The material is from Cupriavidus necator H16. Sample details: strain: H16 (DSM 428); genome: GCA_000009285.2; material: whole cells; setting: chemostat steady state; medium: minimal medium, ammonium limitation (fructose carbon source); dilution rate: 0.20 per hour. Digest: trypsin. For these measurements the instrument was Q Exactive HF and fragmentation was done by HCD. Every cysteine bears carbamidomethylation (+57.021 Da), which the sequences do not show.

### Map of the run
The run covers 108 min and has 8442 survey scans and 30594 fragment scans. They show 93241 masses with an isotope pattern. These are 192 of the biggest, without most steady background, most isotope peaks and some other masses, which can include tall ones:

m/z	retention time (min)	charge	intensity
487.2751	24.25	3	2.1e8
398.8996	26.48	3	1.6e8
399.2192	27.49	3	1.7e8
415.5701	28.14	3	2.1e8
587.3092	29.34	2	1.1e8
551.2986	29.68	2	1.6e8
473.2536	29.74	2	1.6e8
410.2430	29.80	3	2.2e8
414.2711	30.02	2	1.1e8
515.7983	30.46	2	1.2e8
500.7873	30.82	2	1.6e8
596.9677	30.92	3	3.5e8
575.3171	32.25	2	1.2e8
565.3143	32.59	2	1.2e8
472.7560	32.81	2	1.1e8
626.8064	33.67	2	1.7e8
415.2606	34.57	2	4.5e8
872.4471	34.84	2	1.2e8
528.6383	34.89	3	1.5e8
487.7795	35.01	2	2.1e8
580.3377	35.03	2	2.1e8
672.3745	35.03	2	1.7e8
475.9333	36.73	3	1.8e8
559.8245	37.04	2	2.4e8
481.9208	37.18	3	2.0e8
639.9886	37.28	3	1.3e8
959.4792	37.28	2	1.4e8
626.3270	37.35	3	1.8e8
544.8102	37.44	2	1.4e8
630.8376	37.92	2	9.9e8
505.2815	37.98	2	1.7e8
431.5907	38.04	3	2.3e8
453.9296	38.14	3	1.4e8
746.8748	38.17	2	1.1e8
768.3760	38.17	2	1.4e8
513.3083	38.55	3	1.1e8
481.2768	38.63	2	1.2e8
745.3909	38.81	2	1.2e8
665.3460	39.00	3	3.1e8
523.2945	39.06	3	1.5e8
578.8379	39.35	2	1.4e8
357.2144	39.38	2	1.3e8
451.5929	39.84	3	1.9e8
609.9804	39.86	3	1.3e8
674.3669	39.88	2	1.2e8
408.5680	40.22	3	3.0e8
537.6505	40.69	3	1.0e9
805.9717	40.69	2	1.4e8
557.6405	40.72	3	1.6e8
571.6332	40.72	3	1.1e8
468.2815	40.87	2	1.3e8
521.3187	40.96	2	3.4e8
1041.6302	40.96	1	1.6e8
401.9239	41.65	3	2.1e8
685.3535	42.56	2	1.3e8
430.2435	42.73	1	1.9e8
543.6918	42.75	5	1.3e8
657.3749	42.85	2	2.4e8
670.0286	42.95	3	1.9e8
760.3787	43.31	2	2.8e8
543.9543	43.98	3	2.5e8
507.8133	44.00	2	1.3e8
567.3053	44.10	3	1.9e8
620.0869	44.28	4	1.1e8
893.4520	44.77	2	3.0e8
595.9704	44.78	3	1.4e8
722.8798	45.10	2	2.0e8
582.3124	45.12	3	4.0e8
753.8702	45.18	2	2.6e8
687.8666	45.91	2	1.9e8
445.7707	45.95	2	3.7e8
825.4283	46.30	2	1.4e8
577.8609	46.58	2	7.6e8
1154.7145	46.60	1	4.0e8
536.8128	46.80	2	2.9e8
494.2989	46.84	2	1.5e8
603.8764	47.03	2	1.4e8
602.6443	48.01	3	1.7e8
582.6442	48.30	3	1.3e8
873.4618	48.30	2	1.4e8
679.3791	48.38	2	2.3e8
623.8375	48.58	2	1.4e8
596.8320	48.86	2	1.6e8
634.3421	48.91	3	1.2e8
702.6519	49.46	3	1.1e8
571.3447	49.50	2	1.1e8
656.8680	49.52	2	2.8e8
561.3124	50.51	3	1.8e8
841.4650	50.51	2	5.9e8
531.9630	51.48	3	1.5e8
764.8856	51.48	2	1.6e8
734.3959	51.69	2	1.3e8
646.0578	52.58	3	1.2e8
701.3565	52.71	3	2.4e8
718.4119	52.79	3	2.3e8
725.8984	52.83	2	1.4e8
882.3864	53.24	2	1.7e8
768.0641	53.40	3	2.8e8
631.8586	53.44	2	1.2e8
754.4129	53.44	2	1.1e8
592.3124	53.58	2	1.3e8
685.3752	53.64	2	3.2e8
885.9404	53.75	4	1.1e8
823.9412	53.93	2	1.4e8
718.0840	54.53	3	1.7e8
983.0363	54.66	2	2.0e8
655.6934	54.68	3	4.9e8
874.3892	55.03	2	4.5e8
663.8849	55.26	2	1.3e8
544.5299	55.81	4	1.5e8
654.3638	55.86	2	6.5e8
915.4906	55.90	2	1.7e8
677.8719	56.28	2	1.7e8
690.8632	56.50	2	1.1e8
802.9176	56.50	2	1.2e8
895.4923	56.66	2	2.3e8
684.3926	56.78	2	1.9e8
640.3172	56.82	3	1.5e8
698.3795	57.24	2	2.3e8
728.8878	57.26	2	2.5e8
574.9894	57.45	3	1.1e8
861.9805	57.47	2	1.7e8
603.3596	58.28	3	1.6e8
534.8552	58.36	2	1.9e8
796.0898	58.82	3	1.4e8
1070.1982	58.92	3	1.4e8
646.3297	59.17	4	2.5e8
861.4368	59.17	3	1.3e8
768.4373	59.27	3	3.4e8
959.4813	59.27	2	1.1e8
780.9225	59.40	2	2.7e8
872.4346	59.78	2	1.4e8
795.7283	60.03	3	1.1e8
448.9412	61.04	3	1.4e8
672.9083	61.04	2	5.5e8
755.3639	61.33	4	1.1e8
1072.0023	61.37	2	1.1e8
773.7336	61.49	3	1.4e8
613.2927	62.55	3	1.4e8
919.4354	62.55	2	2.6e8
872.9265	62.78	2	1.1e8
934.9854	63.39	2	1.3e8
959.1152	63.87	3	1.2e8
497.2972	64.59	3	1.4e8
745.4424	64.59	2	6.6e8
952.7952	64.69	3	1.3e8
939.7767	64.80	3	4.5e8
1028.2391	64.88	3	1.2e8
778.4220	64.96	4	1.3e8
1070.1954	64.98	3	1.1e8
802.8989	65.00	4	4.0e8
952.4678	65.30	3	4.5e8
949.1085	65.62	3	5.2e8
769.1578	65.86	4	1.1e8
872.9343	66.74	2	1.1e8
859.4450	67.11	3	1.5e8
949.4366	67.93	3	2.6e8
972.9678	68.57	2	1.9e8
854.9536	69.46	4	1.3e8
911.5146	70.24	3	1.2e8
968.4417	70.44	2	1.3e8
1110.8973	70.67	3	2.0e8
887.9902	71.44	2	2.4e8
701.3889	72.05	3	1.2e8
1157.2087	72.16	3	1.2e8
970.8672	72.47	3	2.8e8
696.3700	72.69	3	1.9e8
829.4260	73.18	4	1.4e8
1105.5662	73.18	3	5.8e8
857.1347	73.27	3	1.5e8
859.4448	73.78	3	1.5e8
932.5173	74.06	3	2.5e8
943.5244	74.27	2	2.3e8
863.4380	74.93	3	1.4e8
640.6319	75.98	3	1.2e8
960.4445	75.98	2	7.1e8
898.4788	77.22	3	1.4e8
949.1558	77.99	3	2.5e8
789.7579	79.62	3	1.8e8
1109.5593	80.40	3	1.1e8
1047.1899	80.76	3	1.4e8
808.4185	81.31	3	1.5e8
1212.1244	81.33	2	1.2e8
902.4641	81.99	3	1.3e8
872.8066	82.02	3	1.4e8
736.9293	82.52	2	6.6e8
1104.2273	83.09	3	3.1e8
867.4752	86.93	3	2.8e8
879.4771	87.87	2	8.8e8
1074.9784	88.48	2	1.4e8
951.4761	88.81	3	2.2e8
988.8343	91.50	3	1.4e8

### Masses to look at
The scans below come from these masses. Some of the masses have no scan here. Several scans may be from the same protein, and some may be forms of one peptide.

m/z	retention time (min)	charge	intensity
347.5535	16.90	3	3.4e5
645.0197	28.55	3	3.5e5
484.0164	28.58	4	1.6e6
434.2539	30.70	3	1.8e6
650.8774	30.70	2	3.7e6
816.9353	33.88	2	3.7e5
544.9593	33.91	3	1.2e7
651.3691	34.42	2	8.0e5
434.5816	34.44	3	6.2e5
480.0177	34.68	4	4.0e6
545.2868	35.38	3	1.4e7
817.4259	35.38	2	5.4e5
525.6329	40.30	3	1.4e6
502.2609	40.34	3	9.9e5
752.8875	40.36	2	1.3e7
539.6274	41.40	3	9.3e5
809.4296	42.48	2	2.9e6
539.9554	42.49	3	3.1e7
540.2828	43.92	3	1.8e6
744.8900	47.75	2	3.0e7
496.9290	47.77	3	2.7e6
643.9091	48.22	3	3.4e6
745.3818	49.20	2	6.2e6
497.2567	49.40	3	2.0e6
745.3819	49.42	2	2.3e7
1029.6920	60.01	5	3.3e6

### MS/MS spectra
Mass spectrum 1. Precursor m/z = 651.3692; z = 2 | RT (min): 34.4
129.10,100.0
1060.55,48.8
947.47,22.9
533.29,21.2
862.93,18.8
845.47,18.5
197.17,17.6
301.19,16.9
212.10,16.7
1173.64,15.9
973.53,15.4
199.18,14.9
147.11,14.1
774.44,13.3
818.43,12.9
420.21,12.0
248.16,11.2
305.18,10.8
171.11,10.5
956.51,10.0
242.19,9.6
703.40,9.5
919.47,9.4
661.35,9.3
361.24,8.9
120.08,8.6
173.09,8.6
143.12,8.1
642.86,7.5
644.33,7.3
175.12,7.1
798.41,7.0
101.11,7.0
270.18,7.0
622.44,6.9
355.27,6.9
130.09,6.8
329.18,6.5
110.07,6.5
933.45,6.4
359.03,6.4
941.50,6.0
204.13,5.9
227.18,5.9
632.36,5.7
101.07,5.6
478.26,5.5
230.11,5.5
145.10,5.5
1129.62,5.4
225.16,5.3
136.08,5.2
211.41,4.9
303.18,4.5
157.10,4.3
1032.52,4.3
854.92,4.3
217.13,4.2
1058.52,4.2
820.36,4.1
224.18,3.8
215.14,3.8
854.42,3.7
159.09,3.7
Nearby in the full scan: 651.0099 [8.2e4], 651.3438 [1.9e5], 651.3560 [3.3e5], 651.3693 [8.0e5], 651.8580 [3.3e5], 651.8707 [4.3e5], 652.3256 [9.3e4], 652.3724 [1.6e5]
Annotated peaks: y1 +K (147.11); y2 +T (248.16); y3 +L (361.24); y5 +GD (533.29); y6 +V (632.36); y7 +A (703.40); y8 +N(+0.98) (818.43); y9 +E (947.47); y10 +I (1060.55); y11 +I (1173.64); b2 +KI (242.19); b3 +I (355.27); b9 (941.50); y1-18 (129.10); y1-17 (130.09); b2-18 (224.18); b2-17 (225.16); a1 (101.11); precursor-17^2+ (642.86)
Best candidate: KIIEN(+0.98)AVGDLTK
How sure: 0.99

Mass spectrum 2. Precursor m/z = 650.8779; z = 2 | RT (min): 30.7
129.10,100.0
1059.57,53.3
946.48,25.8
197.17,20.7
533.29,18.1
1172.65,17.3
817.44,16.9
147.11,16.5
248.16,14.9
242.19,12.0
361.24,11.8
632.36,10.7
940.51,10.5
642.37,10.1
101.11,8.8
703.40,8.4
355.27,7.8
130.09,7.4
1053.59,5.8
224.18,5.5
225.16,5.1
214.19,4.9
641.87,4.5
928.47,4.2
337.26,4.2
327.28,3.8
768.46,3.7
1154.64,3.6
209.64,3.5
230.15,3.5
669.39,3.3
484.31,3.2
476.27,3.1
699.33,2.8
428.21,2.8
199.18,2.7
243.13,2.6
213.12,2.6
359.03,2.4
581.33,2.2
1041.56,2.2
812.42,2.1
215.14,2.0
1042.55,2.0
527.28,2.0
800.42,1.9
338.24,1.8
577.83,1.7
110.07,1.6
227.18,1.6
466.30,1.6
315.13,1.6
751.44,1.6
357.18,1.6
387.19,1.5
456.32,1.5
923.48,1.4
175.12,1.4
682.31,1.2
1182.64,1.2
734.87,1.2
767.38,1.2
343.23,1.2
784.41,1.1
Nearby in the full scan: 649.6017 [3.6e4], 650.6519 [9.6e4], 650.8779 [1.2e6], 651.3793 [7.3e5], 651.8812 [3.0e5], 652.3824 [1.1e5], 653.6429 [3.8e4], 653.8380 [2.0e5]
Compared with scan 1, this peptide measures about 0.98 Da lighter. Recurring here: that scan's b2, b3, y1, y2, y3, y5, y6 and y7. Shifted by that mass: that scan's b9 to 940.51, y8 to 817.44, y9 to 946.48, y10 to 1059.57, y11 to 1172.65.
Annotated peaks: y1 +K (147.11); y2 +T (248.16); y3 +L (361.24); y4 +D (476.27); y5 +G (533.29); y6 +V (632.36); y7 +A (703.40); y8 +N (817.44); y9 +E (946.48); y10 +I (1059.57); y11 +I (1172.65); b2 +KI (242.19); b3 +I (355.27); b4 +E (484.31); b6 +NA (669.39); b7 +V (768.46); b9 +GD (940.51); b10 +L (1053.59); b11 +T (1154.64); b11^2+ (577.83); y1-18 (129.10); y1-17 (130.09); y2-18 (230.15); y3-18 (343.23); y8-17 (800.42); y9-18 (928.47); y10-18 (1041.56); y10-17 (1042.55); b2-18 (224.18); b2-17 (225.16); b3-18 (337.26); b3-17 (338.24); b4-18 (466.30); b5-17 (581.33); b7-17 (751.44); b9-17 (923.48); a1 (101.11); a2 (214.19); a3 (327.28); a4 (456.32); precursor-18^2+ (641.87); precursor-17^2+ (642.37); int(II-28) (199.18); int(LT) (215.14); int(II) (227.18); int(IE) (243.13); int(ENA) (315.13); int(IEN) (357.18); int(GDLT) (387.19); int(IENA) (428.21)
Best candidate: KIIENAVGDLTK
How sure: 0.99

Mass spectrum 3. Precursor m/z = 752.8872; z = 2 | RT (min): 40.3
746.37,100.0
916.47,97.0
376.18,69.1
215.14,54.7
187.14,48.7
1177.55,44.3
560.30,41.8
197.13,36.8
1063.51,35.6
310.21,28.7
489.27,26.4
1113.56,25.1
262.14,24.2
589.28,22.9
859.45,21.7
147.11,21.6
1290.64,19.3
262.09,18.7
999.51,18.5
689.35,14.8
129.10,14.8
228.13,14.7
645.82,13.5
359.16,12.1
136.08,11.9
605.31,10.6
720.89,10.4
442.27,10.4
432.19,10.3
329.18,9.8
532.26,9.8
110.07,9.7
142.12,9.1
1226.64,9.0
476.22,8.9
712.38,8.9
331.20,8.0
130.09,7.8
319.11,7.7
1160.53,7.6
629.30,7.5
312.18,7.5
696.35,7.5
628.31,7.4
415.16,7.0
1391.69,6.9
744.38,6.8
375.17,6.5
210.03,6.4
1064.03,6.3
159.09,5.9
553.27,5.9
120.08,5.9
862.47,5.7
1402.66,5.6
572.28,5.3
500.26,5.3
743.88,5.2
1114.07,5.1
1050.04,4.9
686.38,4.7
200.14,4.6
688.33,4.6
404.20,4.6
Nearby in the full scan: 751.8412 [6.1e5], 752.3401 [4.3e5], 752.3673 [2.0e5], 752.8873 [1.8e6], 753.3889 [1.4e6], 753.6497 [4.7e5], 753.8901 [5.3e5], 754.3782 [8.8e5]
Annotated peaks: y1 +K (147.11); y2 +D (262.14); y3 +N (376.18); y4 +I (489.27); y5 +A (560.30); y6 +E (689.35); y7 +G (746.37); y8 +L (859.45); y9 +G (916.47); y10 +M(+15.99) (1063.51); y10^2+ (532.26); y11 +N (1177.55); y11^2+ (589.28); y12 +L (1290.64); y12^2+ (645.82); y13 +T (1391.69); y13^2+ (696.35); b2 +IT (215.14); b4 +LN (442.27); y1-18 (129.10); y1-17 (130.09); y3-17 (359.16); y10-64 (999.51); y10-64^2+ (500.26); y11-64 (1113.56); y11-17 (1160.53); y12-64 (1226.64); b2-18 (197.13); b3-18 (310.21); b5-17 (572.28); b6-18 (628.31); b6-17 (629.30); a2 (187.14); precursor-64^2+ (720.89); precursor-18^2+ (743.88); precursor-17^2+ (744.38); int(LN-28) (200.14); int(LN) (228.13); int(NM(+15.99)) (262.09); int(NM(+15.99)G) (319.11); int(TLN) (329.18); int(LNM(+15.99)) (375.17); int(LNM(+15.99)G) (432.19); int(TLNM(+15.99)) (476.22)
Best candidate: ITLNM(+15.99)GLGEAINDK
How sure: 0.99

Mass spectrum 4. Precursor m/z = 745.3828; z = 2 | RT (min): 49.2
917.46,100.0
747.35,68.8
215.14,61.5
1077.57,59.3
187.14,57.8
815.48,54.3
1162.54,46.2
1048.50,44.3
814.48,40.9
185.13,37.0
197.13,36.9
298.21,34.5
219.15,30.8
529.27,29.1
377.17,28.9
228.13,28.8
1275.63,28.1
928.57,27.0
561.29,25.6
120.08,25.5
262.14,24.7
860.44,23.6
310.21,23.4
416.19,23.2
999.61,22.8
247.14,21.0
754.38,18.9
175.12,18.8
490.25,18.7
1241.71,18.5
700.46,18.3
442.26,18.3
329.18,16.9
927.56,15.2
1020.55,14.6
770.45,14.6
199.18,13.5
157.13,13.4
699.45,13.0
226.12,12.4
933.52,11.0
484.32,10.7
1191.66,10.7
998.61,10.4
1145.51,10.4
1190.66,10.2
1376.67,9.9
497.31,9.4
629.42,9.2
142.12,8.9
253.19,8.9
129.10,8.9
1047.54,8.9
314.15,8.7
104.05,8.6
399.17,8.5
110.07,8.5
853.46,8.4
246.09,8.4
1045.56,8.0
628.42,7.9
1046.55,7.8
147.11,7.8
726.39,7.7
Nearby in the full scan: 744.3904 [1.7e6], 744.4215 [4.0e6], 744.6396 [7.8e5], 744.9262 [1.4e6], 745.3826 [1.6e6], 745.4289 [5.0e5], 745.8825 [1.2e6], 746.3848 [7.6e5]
Relative to scan 3, this peptide measures about 15.01 Da lighter. Recurring here: that scan's b2, b4, y1 and y2. Moved by the same mass: that scan's y10 to 1048.50, y11 to 1162.54, y12 to 1275.63, y13 to 1376.67.
Annotated peaks: y1 +K (147.11); y2 +D (262.14); y3 +N(+0.98) (377.17); y4 +I (490.25); y5 +A (561.29); y7 +GE (747.35); y8 +L (860.44); y9 +G (917.46); y10 +M (1048.50); y11 +N (1162.54); y12 +L (1275.63); y13 +T (1376.67); b2 +IT (215.14); b4 +LN (442.26); y1-18 (129.10); y11-17 (1145.51); b2-18 (197.13); b3-18 (310.21); b7-17 (726.39); a2 (187.14); int(AI-28) (157.13); int(AI) (185.13); int(LN) (228.13); int(NM) (246.09); int(TLN) (329.18); imm M (104.05)
Best candidate: ITLNMGLGEAIN(+0.98)DK
How sure: 0.99

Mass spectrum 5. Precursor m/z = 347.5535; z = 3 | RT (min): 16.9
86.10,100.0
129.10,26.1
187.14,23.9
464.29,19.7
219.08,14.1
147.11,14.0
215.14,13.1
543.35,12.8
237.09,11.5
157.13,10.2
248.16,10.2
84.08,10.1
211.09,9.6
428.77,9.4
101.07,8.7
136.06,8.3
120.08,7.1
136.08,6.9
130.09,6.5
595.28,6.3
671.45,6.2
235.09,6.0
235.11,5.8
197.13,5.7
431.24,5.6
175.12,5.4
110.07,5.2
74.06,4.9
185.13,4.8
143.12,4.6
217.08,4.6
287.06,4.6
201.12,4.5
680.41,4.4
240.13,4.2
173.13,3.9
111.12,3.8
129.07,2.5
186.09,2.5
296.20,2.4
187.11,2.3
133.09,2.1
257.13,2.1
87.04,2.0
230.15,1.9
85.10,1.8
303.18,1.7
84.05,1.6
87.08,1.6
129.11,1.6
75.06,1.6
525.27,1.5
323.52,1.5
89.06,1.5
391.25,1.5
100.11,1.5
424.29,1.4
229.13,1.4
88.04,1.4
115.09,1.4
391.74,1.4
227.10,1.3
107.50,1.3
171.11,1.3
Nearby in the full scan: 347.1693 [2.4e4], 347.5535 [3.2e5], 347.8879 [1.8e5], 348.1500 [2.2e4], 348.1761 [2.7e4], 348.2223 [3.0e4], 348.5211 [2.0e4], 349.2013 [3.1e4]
Annotated peaks: y1 +K (147.11); y1^2+ (74.06); y2 +T (248.16); y5 +PVV (543.35); y6 +K (671.45); y8^2+ +GQ (428.77); y9^2+ +A (464.29); b2 +IA (185.13); y1-18 (129.10); y1-17 (130.09); y2-18 (230.15); y4-17^2+ (215.14); y7-18^2+ (391.25); y7-17^2+ (391.74); a2 (157.13); int(AG) (129.07); int(VT-28) (173.13); int(GQ) (186.09); int(PV) (197.13); int(VT) (201.12); int(AGQ) (257.13); int(PVV) (296.20); int(KPVV) (424.29); imm Q-17 (84.05); imm K-17 (84.08); imm L/I (86.10); imm Q (101.07)
Best candidate: IAGQKPVVTK
How sure: 0.99

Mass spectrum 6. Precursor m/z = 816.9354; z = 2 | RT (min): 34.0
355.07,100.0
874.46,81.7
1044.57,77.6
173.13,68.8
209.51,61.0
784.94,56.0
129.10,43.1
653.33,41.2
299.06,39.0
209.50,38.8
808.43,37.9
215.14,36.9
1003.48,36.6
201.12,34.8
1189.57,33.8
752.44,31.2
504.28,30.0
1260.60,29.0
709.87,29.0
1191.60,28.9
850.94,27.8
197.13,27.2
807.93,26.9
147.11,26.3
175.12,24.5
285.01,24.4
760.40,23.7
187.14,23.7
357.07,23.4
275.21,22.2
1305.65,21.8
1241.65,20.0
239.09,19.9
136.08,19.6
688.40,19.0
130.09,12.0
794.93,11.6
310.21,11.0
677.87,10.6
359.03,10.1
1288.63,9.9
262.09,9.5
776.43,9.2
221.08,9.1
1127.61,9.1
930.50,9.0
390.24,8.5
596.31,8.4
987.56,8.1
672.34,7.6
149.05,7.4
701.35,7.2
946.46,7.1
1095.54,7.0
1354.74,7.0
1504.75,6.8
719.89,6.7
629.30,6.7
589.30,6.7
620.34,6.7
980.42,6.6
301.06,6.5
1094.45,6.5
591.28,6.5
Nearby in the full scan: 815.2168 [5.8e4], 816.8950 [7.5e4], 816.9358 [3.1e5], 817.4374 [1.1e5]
Compared with scan 3, the neutral mass is about 128.10 Da heavier. Shared peaks include scan 3's b2 and y1. Shifted by that mass: that scan's y2 to 390.24 (y3 here), y3 to 504.28 (y4 here), y5 to 688.40 (y6 here), y7 to 874.46 (y8 here), y8 to 987.56 (y9 here).
Annotated peaks: y1 +K (147.11); y2 +K (275.21); y3 +D (390.24); y4 +N (504.28); y6 +AI (688.40); y8 +GE (874.46); y9 +L (987.56); y10 +G (1044.57); y11 +M(+15.99) (1191.60); y11^2+ (596.31); y12 +N (1305.65); y12^2+ (653.33); y13^2+ +L (709.87); y14^2+ +T (760.40); b2 +IT (215.14); b5 +LNM(+15.99) (589.30); y1-18 (129.10); y1-17 (130.09); y11-64 (1127.61); y12-64 (1241.65); y13-64 (1354.74); y13-64^2+ (677.87); y13-17^2+ (701.35); b2-18 (197.13); b3-18 (310.21); b6-17 (629.30); a2 (187.14); precursor-64^2+ (784.94); precursor-18^2+ (807.93); precursor-17^2+ (808.43); int(NM(+15.99)) (262.09)
Best candidate: ITLNM(+15.99)GLGEAINDKK
How sure: 0.99

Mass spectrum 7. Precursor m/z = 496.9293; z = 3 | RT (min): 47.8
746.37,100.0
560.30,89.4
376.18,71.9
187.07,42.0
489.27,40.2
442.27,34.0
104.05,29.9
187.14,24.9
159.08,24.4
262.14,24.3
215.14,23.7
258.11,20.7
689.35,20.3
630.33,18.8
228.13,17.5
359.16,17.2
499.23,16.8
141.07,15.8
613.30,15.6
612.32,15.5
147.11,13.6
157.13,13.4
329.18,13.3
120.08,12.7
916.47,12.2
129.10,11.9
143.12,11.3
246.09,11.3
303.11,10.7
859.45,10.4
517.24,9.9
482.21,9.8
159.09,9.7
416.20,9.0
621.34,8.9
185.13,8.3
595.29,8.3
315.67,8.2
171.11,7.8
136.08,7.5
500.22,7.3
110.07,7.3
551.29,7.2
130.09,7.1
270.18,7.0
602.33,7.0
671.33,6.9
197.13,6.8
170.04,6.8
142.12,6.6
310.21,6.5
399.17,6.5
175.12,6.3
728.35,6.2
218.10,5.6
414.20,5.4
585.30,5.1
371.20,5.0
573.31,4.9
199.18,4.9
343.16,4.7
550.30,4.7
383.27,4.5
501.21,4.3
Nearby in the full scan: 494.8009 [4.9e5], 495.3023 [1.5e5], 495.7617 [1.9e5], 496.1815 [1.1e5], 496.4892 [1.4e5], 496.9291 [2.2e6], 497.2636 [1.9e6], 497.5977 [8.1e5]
Relative to scan 4, this peptide measures about 0.98 Da lighter. Shared peaks include scan 4's b2, b4, y1 and y2. Moved by the same mass: scan 4's y3 to 376.18, y4 to 489.27, y5 to 560.30, y7 to 746.37, y8 to 859.45.
Annotated peaks: y1 +K (147.11); y2 +D (262.14); y3 +N (376.18); y4 +I (489.27); y5 +A (560.30); y6 +E (689.35); y7 +G (746.37); y8 +L (859.45); y9 +G (916.47); b2 +IT (215.14); b4 +LN (442.27); b5 +M (573.31); b6 +G (630.33); y1-18 (129.10); y1-17 (130.09); y3-17 (359.16); y6-18 (671.33); y7-18 (728.35); b2-18 (197.13); b3-18 (310.21); b6-18 (612.32); b6-17 (613.30); a2 (187.14); a6 (602.33); int(GL-28) (143.12); int(AI-28) (157.13); int(GE-28) (159.08); int(GL) (171.11); int(AI) (185.13); int(GE) (187.07); int(NM-28) (218.10); int(LN) (228.13); int(NM) (246.09); int(GEA) (258.11); int(NMG) (303.11); int(TLN) (329.18); int(IND) (343.16); int(AIND) (414.20); int(LNMG) (416.20); imm M (104.05)
Best candidate: ITLNMGLGEAINDK
How sure: 0.99

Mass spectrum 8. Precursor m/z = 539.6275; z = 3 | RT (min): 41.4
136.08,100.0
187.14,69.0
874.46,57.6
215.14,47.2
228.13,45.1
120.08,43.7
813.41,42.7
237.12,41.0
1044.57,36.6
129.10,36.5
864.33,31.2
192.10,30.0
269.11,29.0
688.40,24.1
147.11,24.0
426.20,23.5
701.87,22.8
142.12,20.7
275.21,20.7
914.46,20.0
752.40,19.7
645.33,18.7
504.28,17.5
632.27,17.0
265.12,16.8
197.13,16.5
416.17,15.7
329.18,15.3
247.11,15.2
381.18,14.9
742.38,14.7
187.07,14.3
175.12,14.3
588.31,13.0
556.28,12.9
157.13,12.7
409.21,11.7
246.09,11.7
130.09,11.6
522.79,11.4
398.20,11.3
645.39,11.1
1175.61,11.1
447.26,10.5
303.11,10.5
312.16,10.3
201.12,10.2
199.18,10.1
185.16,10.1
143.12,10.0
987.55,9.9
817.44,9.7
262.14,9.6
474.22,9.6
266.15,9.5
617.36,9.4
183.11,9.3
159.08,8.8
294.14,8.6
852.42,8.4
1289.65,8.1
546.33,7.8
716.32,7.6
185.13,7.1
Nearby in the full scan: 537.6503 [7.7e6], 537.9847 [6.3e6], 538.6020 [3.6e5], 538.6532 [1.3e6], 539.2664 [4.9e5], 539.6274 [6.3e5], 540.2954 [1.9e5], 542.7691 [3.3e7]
Against scan 6, this peptide measures about 16.00 Da lighter. The peaks in common include scan 6's b2, y1, y2, y4, y6, y8, y9 and y10. Shifted by that mass, divided by the ion's charge: scan 6's y11 to 1175.61, y11^2+ to 588.31, y12 to 1289.65, y12^2+ to 645.33, y13^2+ to 701.87.
Annotated peaks: y1 +K (147.11); y2 +K (275.21); y4 +ND (504.28); y5 +I (617.36); y6 +A (688.40); y7 +E (817.44); y8 +G (874.46); y9 +L (987.55); y10 +G (1044.57); y10^2+ (522.79); y11 +M (1175.61); y11^2+ (588.31); y12 +N (1289.65); y12^2+ (645.33); y13^2+ +L (701.87); y14^2+ +T (752.40); b2 +IT (215.14); y1-18 (129.10); y1-17 (130.09); b2-18 (197.13); b5-17 (556.28); a2 (187.14); int(GLG) (228.13); int(NMG) (303.11); int(TLN) (329.18)
Best candidate: ITLNMGLGEAINDKK
How sure: 0.99

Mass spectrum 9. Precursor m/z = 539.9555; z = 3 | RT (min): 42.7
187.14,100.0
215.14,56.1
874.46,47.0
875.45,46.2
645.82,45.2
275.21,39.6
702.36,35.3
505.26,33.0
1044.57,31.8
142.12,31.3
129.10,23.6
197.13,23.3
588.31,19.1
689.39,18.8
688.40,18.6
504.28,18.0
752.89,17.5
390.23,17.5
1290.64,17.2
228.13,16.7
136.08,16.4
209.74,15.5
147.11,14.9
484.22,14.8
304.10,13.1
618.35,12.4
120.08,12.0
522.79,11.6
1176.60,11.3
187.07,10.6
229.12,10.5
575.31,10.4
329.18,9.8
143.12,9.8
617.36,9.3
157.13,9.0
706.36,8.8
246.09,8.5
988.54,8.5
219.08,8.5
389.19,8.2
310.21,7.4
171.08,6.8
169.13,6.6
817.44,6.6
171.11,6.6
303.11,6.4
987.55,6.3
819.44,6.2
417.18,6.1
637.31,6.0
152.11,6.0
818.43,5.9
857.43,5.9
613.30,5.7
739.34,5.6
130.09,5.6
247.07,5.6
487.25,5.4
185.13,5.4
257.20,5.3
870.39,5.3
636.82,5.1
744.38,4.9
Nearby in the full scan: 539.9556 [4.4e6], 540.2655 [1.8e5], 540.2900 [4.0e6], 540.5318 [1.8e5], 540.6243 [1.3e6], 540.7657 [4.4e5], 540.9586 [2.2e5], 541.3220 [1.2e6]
Against scan 8, this peptide measures about 0.98 Da heavier. The peaks in common include that scan's y5, y6, y7, y8, y9, y10, y10^2+ and y11^2+. Shifted by that mass, divided by the ion's charge: that scan's y12 to 1290.64, y12^2+ to 645.82, y13^2+ to 702.36, y14^2+ to 752.89.
Annotated peaks: y1 +K (147.11); y2 +K (275.21); y3 +D (390.23); y4 +N (504.28); y5 +I (617.36); y6 +A (688.40); y7 +E (817.44); y8 +G (874.46); y9 +L (987.55); y10 +G (1044.57); y10^2+ (522.79); y11^2+ +M (588.31); y12 +N(+0.98) (1290.64); y12^2+ (645.82); y13^2+ +L (702.36); y14^2+ +T (752.89); b2 +IT (215.14); y1-18 (129.10); y1-17 (130.09); y2-18 (257.20); y4-17 (487.25); y8-17 (857.43); y12-18^2+ (636.82); y12-17^2+ (637.31); b2-18 (197.13); b3-18 (310.21); b6-18 (613.30); a2 (187.14); int(GL-28) (143.12); int(AI-28) (157.13); int(GL) (171.11); int(AI) (185.13); int(GE) (187.07); int(N(+0.98)M-28) (219.08); int(IN) (228.13); int(LN(+0.98)) (229.12); int(N(+0.98)M) (247.07); int(N(+0.98)MG) (304.10); int(LN(+0.98)MG) (417.18)
Best candidate: ITLN(+0.98)MGLGEAINDKK
How sure: 0.99

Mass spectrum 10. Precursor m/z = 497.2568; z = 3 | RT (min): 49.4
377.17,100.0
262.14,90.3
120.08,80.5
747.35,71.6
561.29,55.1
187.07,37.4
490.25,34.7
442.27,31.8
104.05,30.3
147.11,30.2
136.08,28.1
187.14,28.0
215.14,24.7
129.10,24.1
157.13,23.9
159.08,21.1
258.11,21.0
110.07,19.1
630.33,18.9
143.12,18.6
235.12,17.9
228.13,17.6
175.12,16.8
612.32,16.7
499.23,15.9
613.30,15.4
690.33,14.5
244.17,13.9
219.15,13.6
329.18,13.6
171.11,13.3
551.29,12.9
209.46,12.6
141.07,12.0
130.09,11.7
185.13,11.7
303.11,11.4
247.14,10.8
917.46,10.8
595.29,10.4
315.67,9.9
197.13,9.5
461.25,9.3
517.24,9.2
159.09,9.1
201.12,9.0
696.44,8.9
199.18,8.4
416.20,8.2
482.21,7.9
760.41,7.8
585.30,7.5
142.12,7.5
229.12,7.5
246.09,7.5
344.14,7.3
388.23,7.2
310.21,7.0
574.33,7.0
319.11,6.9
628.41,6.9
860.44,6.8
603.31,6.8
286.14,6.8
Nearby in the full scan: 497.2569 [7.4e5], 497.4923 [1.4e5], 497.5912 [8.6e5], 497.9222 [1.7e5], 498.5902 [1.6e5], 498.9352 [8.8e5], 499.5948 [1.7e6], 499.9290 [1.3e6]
Same neutral mass as scan 4, in a different charge state and at about the same time. Recurring here: that scan's y1, y2, y3, y4, y5, y7, y8 and y9.
Annotated peaks: y1 +K (147.11); y2 +D (262.14); y3 +N(+0.98) (377.17); y4 +I (490.25); y5 +A (561.29); y6 +E (690.33); y7 +G (747.35); y8 +L (860.44); y9 +G (917.46); b2 +IT (215.14); b4 +LN (442.27); b6 +MG (630.33); y1-18 (129.10); y1-17 (130.09); b2-18 (197.13); b3-18 (310.21); b6-18 (612.32); b6-17 (613.30); a2 (187.14); int(GL-28) (143.12); int(AI-28) (157.13); int(GE-28) (159.08); int(GL) (171.11); int(AI) (185.13); int(GE) (187.07); int(IN(+0.98)-28) (201.12); int(LN) (228.13); int(IN(+0.98)) (229.12); int(NM) (246.09); int(GEA) (258.11); int(NMG) (303.11); int(TLN) (329.18); int(IN(+0.98)D) (344.14); int(LNMG) (416.20); imm M (104.05)
Best candidate: ITLNMGLGEAIN(+0.98)DK
How sure: 0.99

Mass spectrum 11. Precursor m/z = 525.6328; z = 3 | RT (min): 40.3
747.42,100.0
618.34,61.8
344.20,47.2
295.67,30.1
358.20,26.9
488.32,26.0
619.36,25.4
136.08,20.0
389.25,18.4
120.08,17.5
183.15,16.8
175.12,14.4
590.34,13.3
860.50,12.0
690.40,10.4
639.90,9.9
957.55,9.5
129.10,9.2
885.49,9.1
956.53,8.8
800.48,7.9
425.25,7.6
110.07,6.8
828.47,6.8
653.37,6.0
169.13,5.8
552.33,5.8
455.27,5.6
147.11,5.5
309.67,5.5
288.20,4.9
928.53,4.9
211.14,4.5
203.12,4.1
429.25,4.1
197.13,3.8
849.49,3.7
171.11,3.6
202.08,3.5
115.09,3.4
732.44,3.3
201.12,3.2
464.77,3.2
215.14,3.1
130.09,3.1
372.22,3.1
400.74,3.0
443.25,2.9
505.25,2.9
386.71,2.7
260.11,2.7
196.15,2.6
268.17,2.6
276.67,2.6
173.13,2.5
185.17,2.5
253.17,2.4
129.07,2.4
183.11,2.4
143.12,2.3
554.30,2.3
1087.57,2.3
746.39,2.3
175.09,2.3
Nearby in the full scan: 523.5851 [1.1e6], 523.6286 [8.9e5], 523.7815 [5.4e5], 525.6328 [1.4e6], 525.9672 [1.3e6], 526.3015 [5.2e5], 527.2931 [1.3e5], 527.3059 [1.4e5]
Annotated peaks: y1 +R (175.12); y2 +L (288.20); y3 +T (389.25); y4 +V (488.32); y5 +M (619.36); y6 +A (690.40); y7 +G (747.42); y8 +I (860.50); y9 +P (957.55); b4 (455.27); b5 +Y (618.34); b5^2+ (309.67); b6^2+ +P (358.20); b7 +I (828.47); b8 +G (885.49); b8^2+ (443.25); b9 +A (956.53); b10 +M (1087.57); y3-17 (372.22); b2-17 (253.17); a5 (590.34); a7 (800.48); a9 (928.53); int(GA) (129.07); int(IG-28) (143.12); int(IG) (171.11); int(VT-28) (173.13); int(VT-18) (183.11); int(PI-28) (183.15); int(TL-18) (197.13); int(VT) (201.12); int(PI) (211.14); int(TL) (215.14); int(GAM) (260.11); int(PIG) (268.17); int(RQGY) (505.25); imm Y (136.08)
Best candidate: IRQGYPIGAMVTLR
How sure: 0.99

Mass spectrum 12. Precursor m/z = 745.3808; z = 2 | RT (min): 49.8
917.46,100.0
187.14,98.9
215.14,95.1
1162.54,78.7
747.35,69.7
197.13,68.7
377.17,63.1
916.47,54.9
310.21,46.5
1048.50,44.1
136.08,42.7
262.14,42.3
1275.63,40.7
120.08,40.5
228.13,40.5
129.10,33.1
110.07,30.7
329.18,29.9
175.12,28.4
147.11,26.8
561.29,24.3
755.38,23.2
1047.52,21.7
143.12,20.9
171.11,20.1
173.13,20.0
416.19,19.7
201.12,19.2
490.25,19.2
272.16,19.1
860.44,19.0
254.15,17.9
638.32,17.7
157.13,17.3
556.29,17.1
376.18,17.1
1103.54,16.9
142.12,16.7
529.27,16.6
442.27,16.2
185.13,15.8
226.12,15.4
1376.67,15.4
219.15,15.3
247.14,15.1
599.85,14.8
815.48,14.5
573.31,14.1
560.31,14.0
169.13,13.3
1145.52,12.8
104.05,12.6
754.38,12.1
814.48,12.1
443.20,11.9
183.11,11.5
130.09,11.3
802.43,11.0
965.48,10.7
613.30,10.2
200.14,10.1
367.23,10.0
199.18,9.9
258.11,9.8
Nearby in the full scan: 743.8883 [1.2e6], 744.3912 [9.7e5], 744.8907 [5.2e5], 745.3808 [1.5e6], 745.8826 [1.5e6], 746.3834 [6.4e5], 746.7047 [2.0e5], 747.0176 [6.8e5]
Same neutral mass as scan 10, at another charge and at about the same time. Recurring here: scan 10's y1, y2, y3, y4, y5, y7, y8 and y9.
Annotated peaks: y1 +K (147.11); y2 +D (262.14); y3 +N(+0.98) (377.17); y4 +I (490.25); y5 +A (561.29); y7 +GE (747.35); y8 +L (860.44); y9 +G (917.46); y10 +M (1048.50); y11 +N (1162.54); y12 +L (1275.63); y12^2+ (638.32); y13 +T (1376.67); b2 +IT (215.14); b4 +LN (442.27); b5 +M (573.31); y1-18 (129.10); y1-17 (130.09); y11-17 (1145.52); b2-18 (197.13); b3-18 (310.21); b5-17 (556.29); b6-17 (613.30); a2 (187.14); int(GL-28) (143.12); int(AI-28) (157.13); int(GL) (171.11); int(AI) (185.13); int(LN-28) (200.14); int(LN) (228.13); int(GEA) (258.11); int(TLN) (329.18); imm M (104.05)
Best candidate: ITLNMGLGEAIN(+0.98)DK
How sure: 0.98

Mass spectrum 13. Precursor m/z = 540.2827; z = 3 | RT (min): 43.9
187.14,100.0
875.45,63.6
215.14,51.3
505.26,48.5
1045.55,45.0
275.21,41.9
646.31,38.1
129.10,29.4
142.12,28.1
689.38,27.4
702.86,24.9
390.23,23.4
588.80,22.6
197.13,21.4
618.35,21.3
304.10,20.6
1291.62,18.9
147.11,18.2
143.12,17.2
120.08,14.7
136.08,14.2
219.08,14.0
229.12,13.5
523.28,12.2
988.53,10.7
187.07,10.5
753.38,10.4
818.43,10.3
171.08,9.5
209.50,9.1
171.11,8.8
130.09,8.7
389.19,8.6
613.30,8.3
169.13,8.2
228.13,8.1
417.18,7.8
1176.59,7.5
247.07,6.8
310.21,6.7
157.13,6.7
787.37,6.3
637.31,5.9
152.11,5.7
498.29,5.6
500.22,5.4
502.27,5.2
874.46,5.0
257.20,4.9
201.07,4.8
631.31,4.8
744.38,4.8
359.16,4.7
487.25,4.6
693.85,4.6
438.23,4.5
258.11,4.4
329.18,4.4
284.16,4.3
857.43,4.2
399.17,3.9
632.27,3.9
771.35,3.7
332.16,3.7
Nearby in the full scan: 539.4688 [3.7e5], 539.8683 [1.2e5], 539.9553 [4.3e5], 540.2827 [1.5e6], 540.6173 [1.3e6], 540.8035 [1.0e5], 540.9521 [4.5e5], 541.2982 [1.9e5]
Compared with scan 9, this peptide measures about 0.98 Da heavier. Shared peaks include scan 9's b2, y1, y2 and y3. Moved by the same mass: that scan's y4 to 505.26, y5 to 618.35, y6 to 689.38, y7 to 818.43, y8 to 875.45.
Annotated peaks: y1 +K (147.11); y2 +K (275.21); y3 +D (390.23); y4 +N(+0.98) (505.26); y5 +I (618.35); y6 +A (689.38); y7 +E (818.43); y8 +G (875.45); y8^2+ (438.23); y9 +L (988.53); y10 +G (1045.55); y10^2+ (523.28); y11 +M (1176.59); y11^2+ (588.80); y12 +N(+0.98) (1291.62); y12^2+ (646.31); y13^2+ +L (702.86); y14^2+ +T (753.38); b2 +IT (215.14); b6 (631.31); y1-18 (129.10); y1-17 (130.09); y2-18 (257.20); y4-18 (487.25); y8-18 (857.43); y12-18^2+ (637.31); y13-18^2+ (693.85); y14-18^2+ (744.38); b2-18 (197.13); b3-18 (310.21); b6-18 (613.30); a2 (187.14); int(GL-28) (143.12); int(GL) (171.11); int(GE) (187.07); int(N(+0.98)M-28) (219.08); int(GLG) (228.13); int(LN(+0.98)) (229.12); int(N(+0.98)M) (247.07); int(GEA) (258.11); int(N(+0.98)MG) (304.10); int(N(+0.98)DK) (359.16); int(LN(+0.98)MG) (417.18)
Best candidate: ITLN(+0.98)MGLGEAIN(+0.98)DKK
How sure: 0.99

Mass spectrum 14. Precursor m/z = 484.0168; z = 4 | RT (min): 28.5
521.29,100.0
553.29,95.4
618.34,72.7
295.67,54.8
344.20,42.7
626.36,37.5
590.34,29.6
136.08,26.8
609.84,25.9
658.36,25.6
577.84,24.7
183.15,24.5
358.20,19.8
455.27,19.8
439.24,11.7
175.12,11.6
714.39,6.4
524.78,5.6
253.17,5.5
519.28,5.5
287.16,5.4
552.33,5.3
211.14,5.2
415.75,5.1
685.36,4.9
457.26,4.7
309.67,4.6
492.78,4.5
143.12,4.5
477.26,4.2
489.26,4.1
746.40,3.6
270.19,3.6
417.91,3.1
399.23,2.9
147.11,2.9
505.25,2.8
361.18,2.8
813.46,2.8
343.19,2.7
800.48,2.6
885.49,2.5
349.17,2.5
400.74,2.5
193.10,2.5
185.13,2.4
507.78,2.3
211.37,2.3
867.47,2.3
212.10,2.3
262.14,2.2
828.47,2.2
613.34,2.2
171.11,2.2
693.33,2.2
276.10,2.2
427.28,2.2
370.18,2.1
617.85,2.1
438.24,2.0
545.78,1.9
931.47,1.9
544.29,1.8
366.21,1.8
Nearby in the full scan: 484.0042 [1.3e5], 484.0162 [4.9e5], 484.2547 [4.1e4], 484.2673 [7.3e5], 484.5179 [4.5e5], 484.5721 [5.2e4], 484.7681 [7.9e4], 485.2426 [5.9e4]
Against scan 11, the neutral mass is about 358.16 Da heavier. Recurring here: scan 11's b4, b5, b5^2+, b6^2+, b7 and y1.
Annotated peaks: y1 +R (175.12); y3 +GE (361.18); y6^2+ +TLR (366.21); y7^2+ +V (415.75); y8^2+ +M(+15.99) (489.26); y9^2+ +A (524.78); y10^2+ +G (553.29); y11^2+ +I (609.84); y12^2+ +P (658.36); y12^3+ (439.24); b2 +IR (270.19); b4 +QG (455.27); b5 +Y (618.34); b5^2+ (309.67); b6^2+ +P (358.20); b7 +I (828.47); y5-17 (613.34); y6-17 (714.39); y7-17 (813.46); y8-64^2+ (457.26); y9-64^2+ (492.78); y10-64^2+ (521.29); y10-18^2+ (544.29); y11-64^2+ (577.84); y12-64^2+ (626.36); b2-17 (253.17); b4-17 (438.24); a4 (427.28); a5 (590.34); a7 (800.48); int(IG-28) (143.12); int(IG) (171.11); int(PI-28) (183.15); int(PI) (211.14); int(GAM(+15.99)) (276.10); int(RQGY) (505.25); imm Y (136.08)
Best candidate: IRQGYPIGAM(+15.99)VTLRGER
How sure: 0.99

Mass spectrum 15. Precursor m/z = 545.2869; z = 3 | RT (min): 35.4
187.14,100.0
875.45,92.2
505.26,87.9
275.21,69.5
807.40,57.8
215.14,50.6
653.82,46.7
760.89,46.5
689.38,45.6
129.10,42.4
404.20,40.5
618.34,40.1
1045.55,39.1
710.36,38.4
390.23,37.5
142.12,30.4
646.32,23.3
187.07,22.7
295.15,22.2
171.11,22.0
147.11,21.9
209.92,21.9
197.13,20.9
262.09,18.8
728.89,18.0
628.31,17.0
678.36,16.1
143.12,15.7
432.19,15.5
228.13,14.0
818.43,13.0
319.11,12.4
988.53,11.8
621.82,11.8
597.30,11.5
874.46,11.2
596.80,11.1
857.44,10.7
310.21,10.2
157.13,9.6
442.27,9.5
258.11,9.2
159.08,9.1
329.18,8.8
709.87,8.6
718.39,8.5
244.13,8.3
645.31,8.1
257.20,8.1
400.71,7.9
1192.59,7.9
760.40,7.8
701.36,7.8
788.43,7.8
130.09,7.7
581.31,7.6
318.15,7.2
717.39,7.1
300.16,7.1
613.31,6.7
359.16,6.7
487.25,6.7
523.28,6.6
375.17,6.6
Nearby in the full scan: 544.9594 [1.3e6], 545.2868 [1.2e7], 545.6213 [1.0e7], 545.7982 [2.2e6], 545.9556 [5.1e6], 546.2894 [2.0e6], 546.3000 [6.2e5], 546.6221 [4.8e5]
Relative to scan 6, this peptide measures about 0.98 Da heavier. Recurring here: that scan's b2, y1, y2 and y3. Moved by the same mass: that scan's y4 to 505.26, y6 to 689.38, y8 to 875.45, y9 to 988.53, y10 to 1045.55.
Annotated peaks: y1 +K (147.11); y2 +K (275.21); y3 +D (390.23); y4 +N(+0.98) (505.26); y5 +I (618.34); y6 +A (689.38); y7 +E (818.43); y8 +G (875.45); y9 +L (988.53); y10 +G (1045.55); y10^2+ (523.28); y11 +M(+15.99) (1192.59); y11^2+ (596.80); y12^2+ +N (653.82); y13^2+ +L (710.36); y14^2+ +T (760.89); b2 +IT (215.14); b4 +LN (442.27); b6 +M(+15.99)G (646.32); y1-18 (129.10); y1-17 (130.09); y2-18 (257.20); y4-18 (487.25); y4-18^2+ (244.13); y7-18^2+ (400.71); y8-18 (857.44); y12-64^2+ (621.82); y12-17^2+ (645.31); y13-64^2+ (678.36); y13-18^2+ (701.36); y14-64^2+ (728.89); b2-18 (197.13); b3-18 (310.21); b6-18 (628.31); a2 (187.14); int(GL-28) (143.12); int(GE-28) (159.08); int(GL) (171.11); int(GE) (187.07); int(LN) (228.13); int(GEA) (258.11); int(NM(+15.99)) (262.09); int(LGE) (300.16); int(M(+15.99)GL) (318.15); int(NM(+15.99)G) (319.11); int(TLN) (329.18); int(N(+0.98)DK) (359.16); int(LNM(+15.99)) (375.17); int(LNM(+15.99)G) (432.19); y11^2+ isotope (597.30)
Best candidate: ITLNM(+15.99)GLGEAIN(+0.98)DKK
How sure: 0.99

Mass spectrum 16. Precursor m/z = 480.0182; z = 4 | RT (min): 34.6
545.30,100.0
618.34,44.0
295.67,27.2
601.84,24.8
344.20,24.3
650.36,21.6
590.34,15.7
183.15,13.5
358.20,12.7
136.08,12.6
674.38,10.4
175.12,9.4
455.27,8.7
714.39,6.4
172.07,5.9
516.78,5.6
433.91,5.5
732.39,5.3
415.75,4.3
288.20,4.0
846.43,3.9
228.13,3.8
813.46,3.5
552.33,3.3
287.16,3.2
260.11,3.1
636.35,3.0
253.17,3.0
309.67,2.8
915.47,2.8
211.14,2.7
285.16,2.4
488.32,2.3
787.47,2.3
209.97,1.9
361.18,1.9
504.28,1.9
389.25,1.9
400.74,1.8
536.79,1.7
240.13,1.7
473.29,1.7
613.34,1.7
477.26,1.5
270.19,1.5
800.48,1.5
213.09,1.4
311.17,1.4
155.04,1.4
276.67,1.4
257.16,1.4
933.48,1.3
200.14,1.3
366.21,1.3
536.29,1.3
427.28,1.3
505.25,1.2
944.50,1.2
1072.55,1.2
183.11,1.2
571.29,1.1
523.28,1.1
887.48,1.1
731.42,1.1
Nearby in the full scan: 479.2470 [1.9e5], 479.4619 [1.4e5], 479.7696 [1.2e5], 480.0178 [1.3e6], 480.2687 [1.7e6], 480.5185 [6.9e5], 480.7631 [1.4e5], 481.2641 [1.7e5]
Relative to scan 14, the neutral mass is about 15.99 Da lighter. The peaks in common include scan 14's b4, b5, b5^2+, b6^2+, y1, y3, y6^2+ and y7^2+. Shifted by that mass, divided by the ion's charge: scan 14's y9^2+ to 516.78, y10^2+ to 545.30, y11^2+ to 601.84, y12^2+ to 650.36, y12^3+ to 433.91.
Annotated peaks: y1 +R (175.12); y3 +GE (361.18); y6 +TLR (731.42); y6^2+ (366.21); y7^2+ +V (415.75); y9^2+ +AM (516.78); y10^2+ +G (545.30); y11^2+ +I (601.84); y12^2+ +P (650.36); y12^3+ (433.91); b2 +IR (270.19); b4 +QG (455.27); b5 +Y (618.34); b5^2+ (309.67); b6^2+ +P (358.20); y5-17 (613.34); y6-17 (714.39); y7-17 (813.46); y8-17 (944.50); y10-17 (1072.55); y10-18^2+ (536.29); y10-17^2+ (536.79); b2-17 (253.17); a4 (427.28); a5 (590.34); int(PI-28) (183.15); int(PI) (211.14); int(GAM) (260.11); int(RQGY) (505.25); imm Y (136.08)
Best candidate: IRQGYPIGAMVTLRGER
How sure: 0.99

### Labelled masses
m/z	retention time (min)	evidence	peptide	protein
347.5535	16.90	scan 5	IAGQKPVVTK	rplE
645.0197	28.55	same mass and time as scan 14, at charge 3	IRQGYPIGAM(+15.99)VTLRGER	rplE
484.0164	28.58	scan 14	IRQGYPIGAM(+15.99)VTLRGER	rplE
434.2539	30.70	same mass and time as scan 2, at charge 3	KIIENAVGDLTK	rplE
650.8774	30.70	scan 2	KIIENAVGDLTK	rplE
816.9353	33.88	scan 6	ITLNM(+15.99)GLGEAINDKK	rplE
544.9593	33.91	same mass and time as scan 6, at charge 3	ITLNM(+15.99)GLGEAINDKK	rplE
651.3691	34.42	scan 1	KIIEN(+0.98)AVGDLTK	rplE
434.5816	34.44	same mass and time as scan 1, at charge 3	KIIEN(+0.98)AVGDLTK	rplE
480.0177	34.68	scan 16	IRQGYPIGAMVTLRGER	rplE
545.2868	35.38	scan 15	ITLNM(+15.99)GLGEAIN(+0.98)DKK	rplE
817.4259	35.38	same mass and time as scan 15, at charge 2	ITLNM(+15.99)GLGEAIN(+0.98)DKK	rplE
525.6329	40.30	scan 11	IRQGYPIGAMVTLR	rplE
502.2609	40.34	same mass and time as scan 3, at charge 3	ITLNM(+15.99)GLGEAINDK	rplE
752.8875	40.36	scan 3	ITLNM(+15.99)GLGEAINDK	rplE
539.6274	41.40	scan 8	ITLNMGLGEAINDKK	rplE
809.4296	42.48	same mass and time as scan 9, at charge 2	ITLN(+0.98)MGLGEAINDKK	rplE
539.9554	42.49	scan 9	ITLN(+0.98)MGLGEAINDKK	rplE
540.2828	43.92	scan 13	ITLN(+0.98)MGLGEAIN(+0.98)DKK	rplE
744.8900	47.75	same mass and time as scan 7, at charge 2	ITLNMGLGEAINDK	rplE
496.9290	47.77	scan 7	ITLNMGLGEAINDK	rplE
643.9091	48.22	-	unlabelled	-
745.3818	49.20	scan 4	ITLNMGLGEAIN(+0.98)DK	rplE
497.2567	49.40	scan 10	ITLNMGLGEAIN(+0.98)DK	rplE
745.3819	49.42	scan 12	ITLNMGLGEAIN(+0.98)DK	rplE
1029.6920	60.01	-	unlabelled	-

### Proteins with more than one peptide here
- Scans 1, 2, 3, 4, 5, 6, 7, 8, 9, 10, 11, 12, 13, 14, 15 and 16: 6 peptides of Large ribosomal subunit protein uL5 (rplE, Q0K631). These scans cover residues 35-70 and 80-96 of its 180 residues.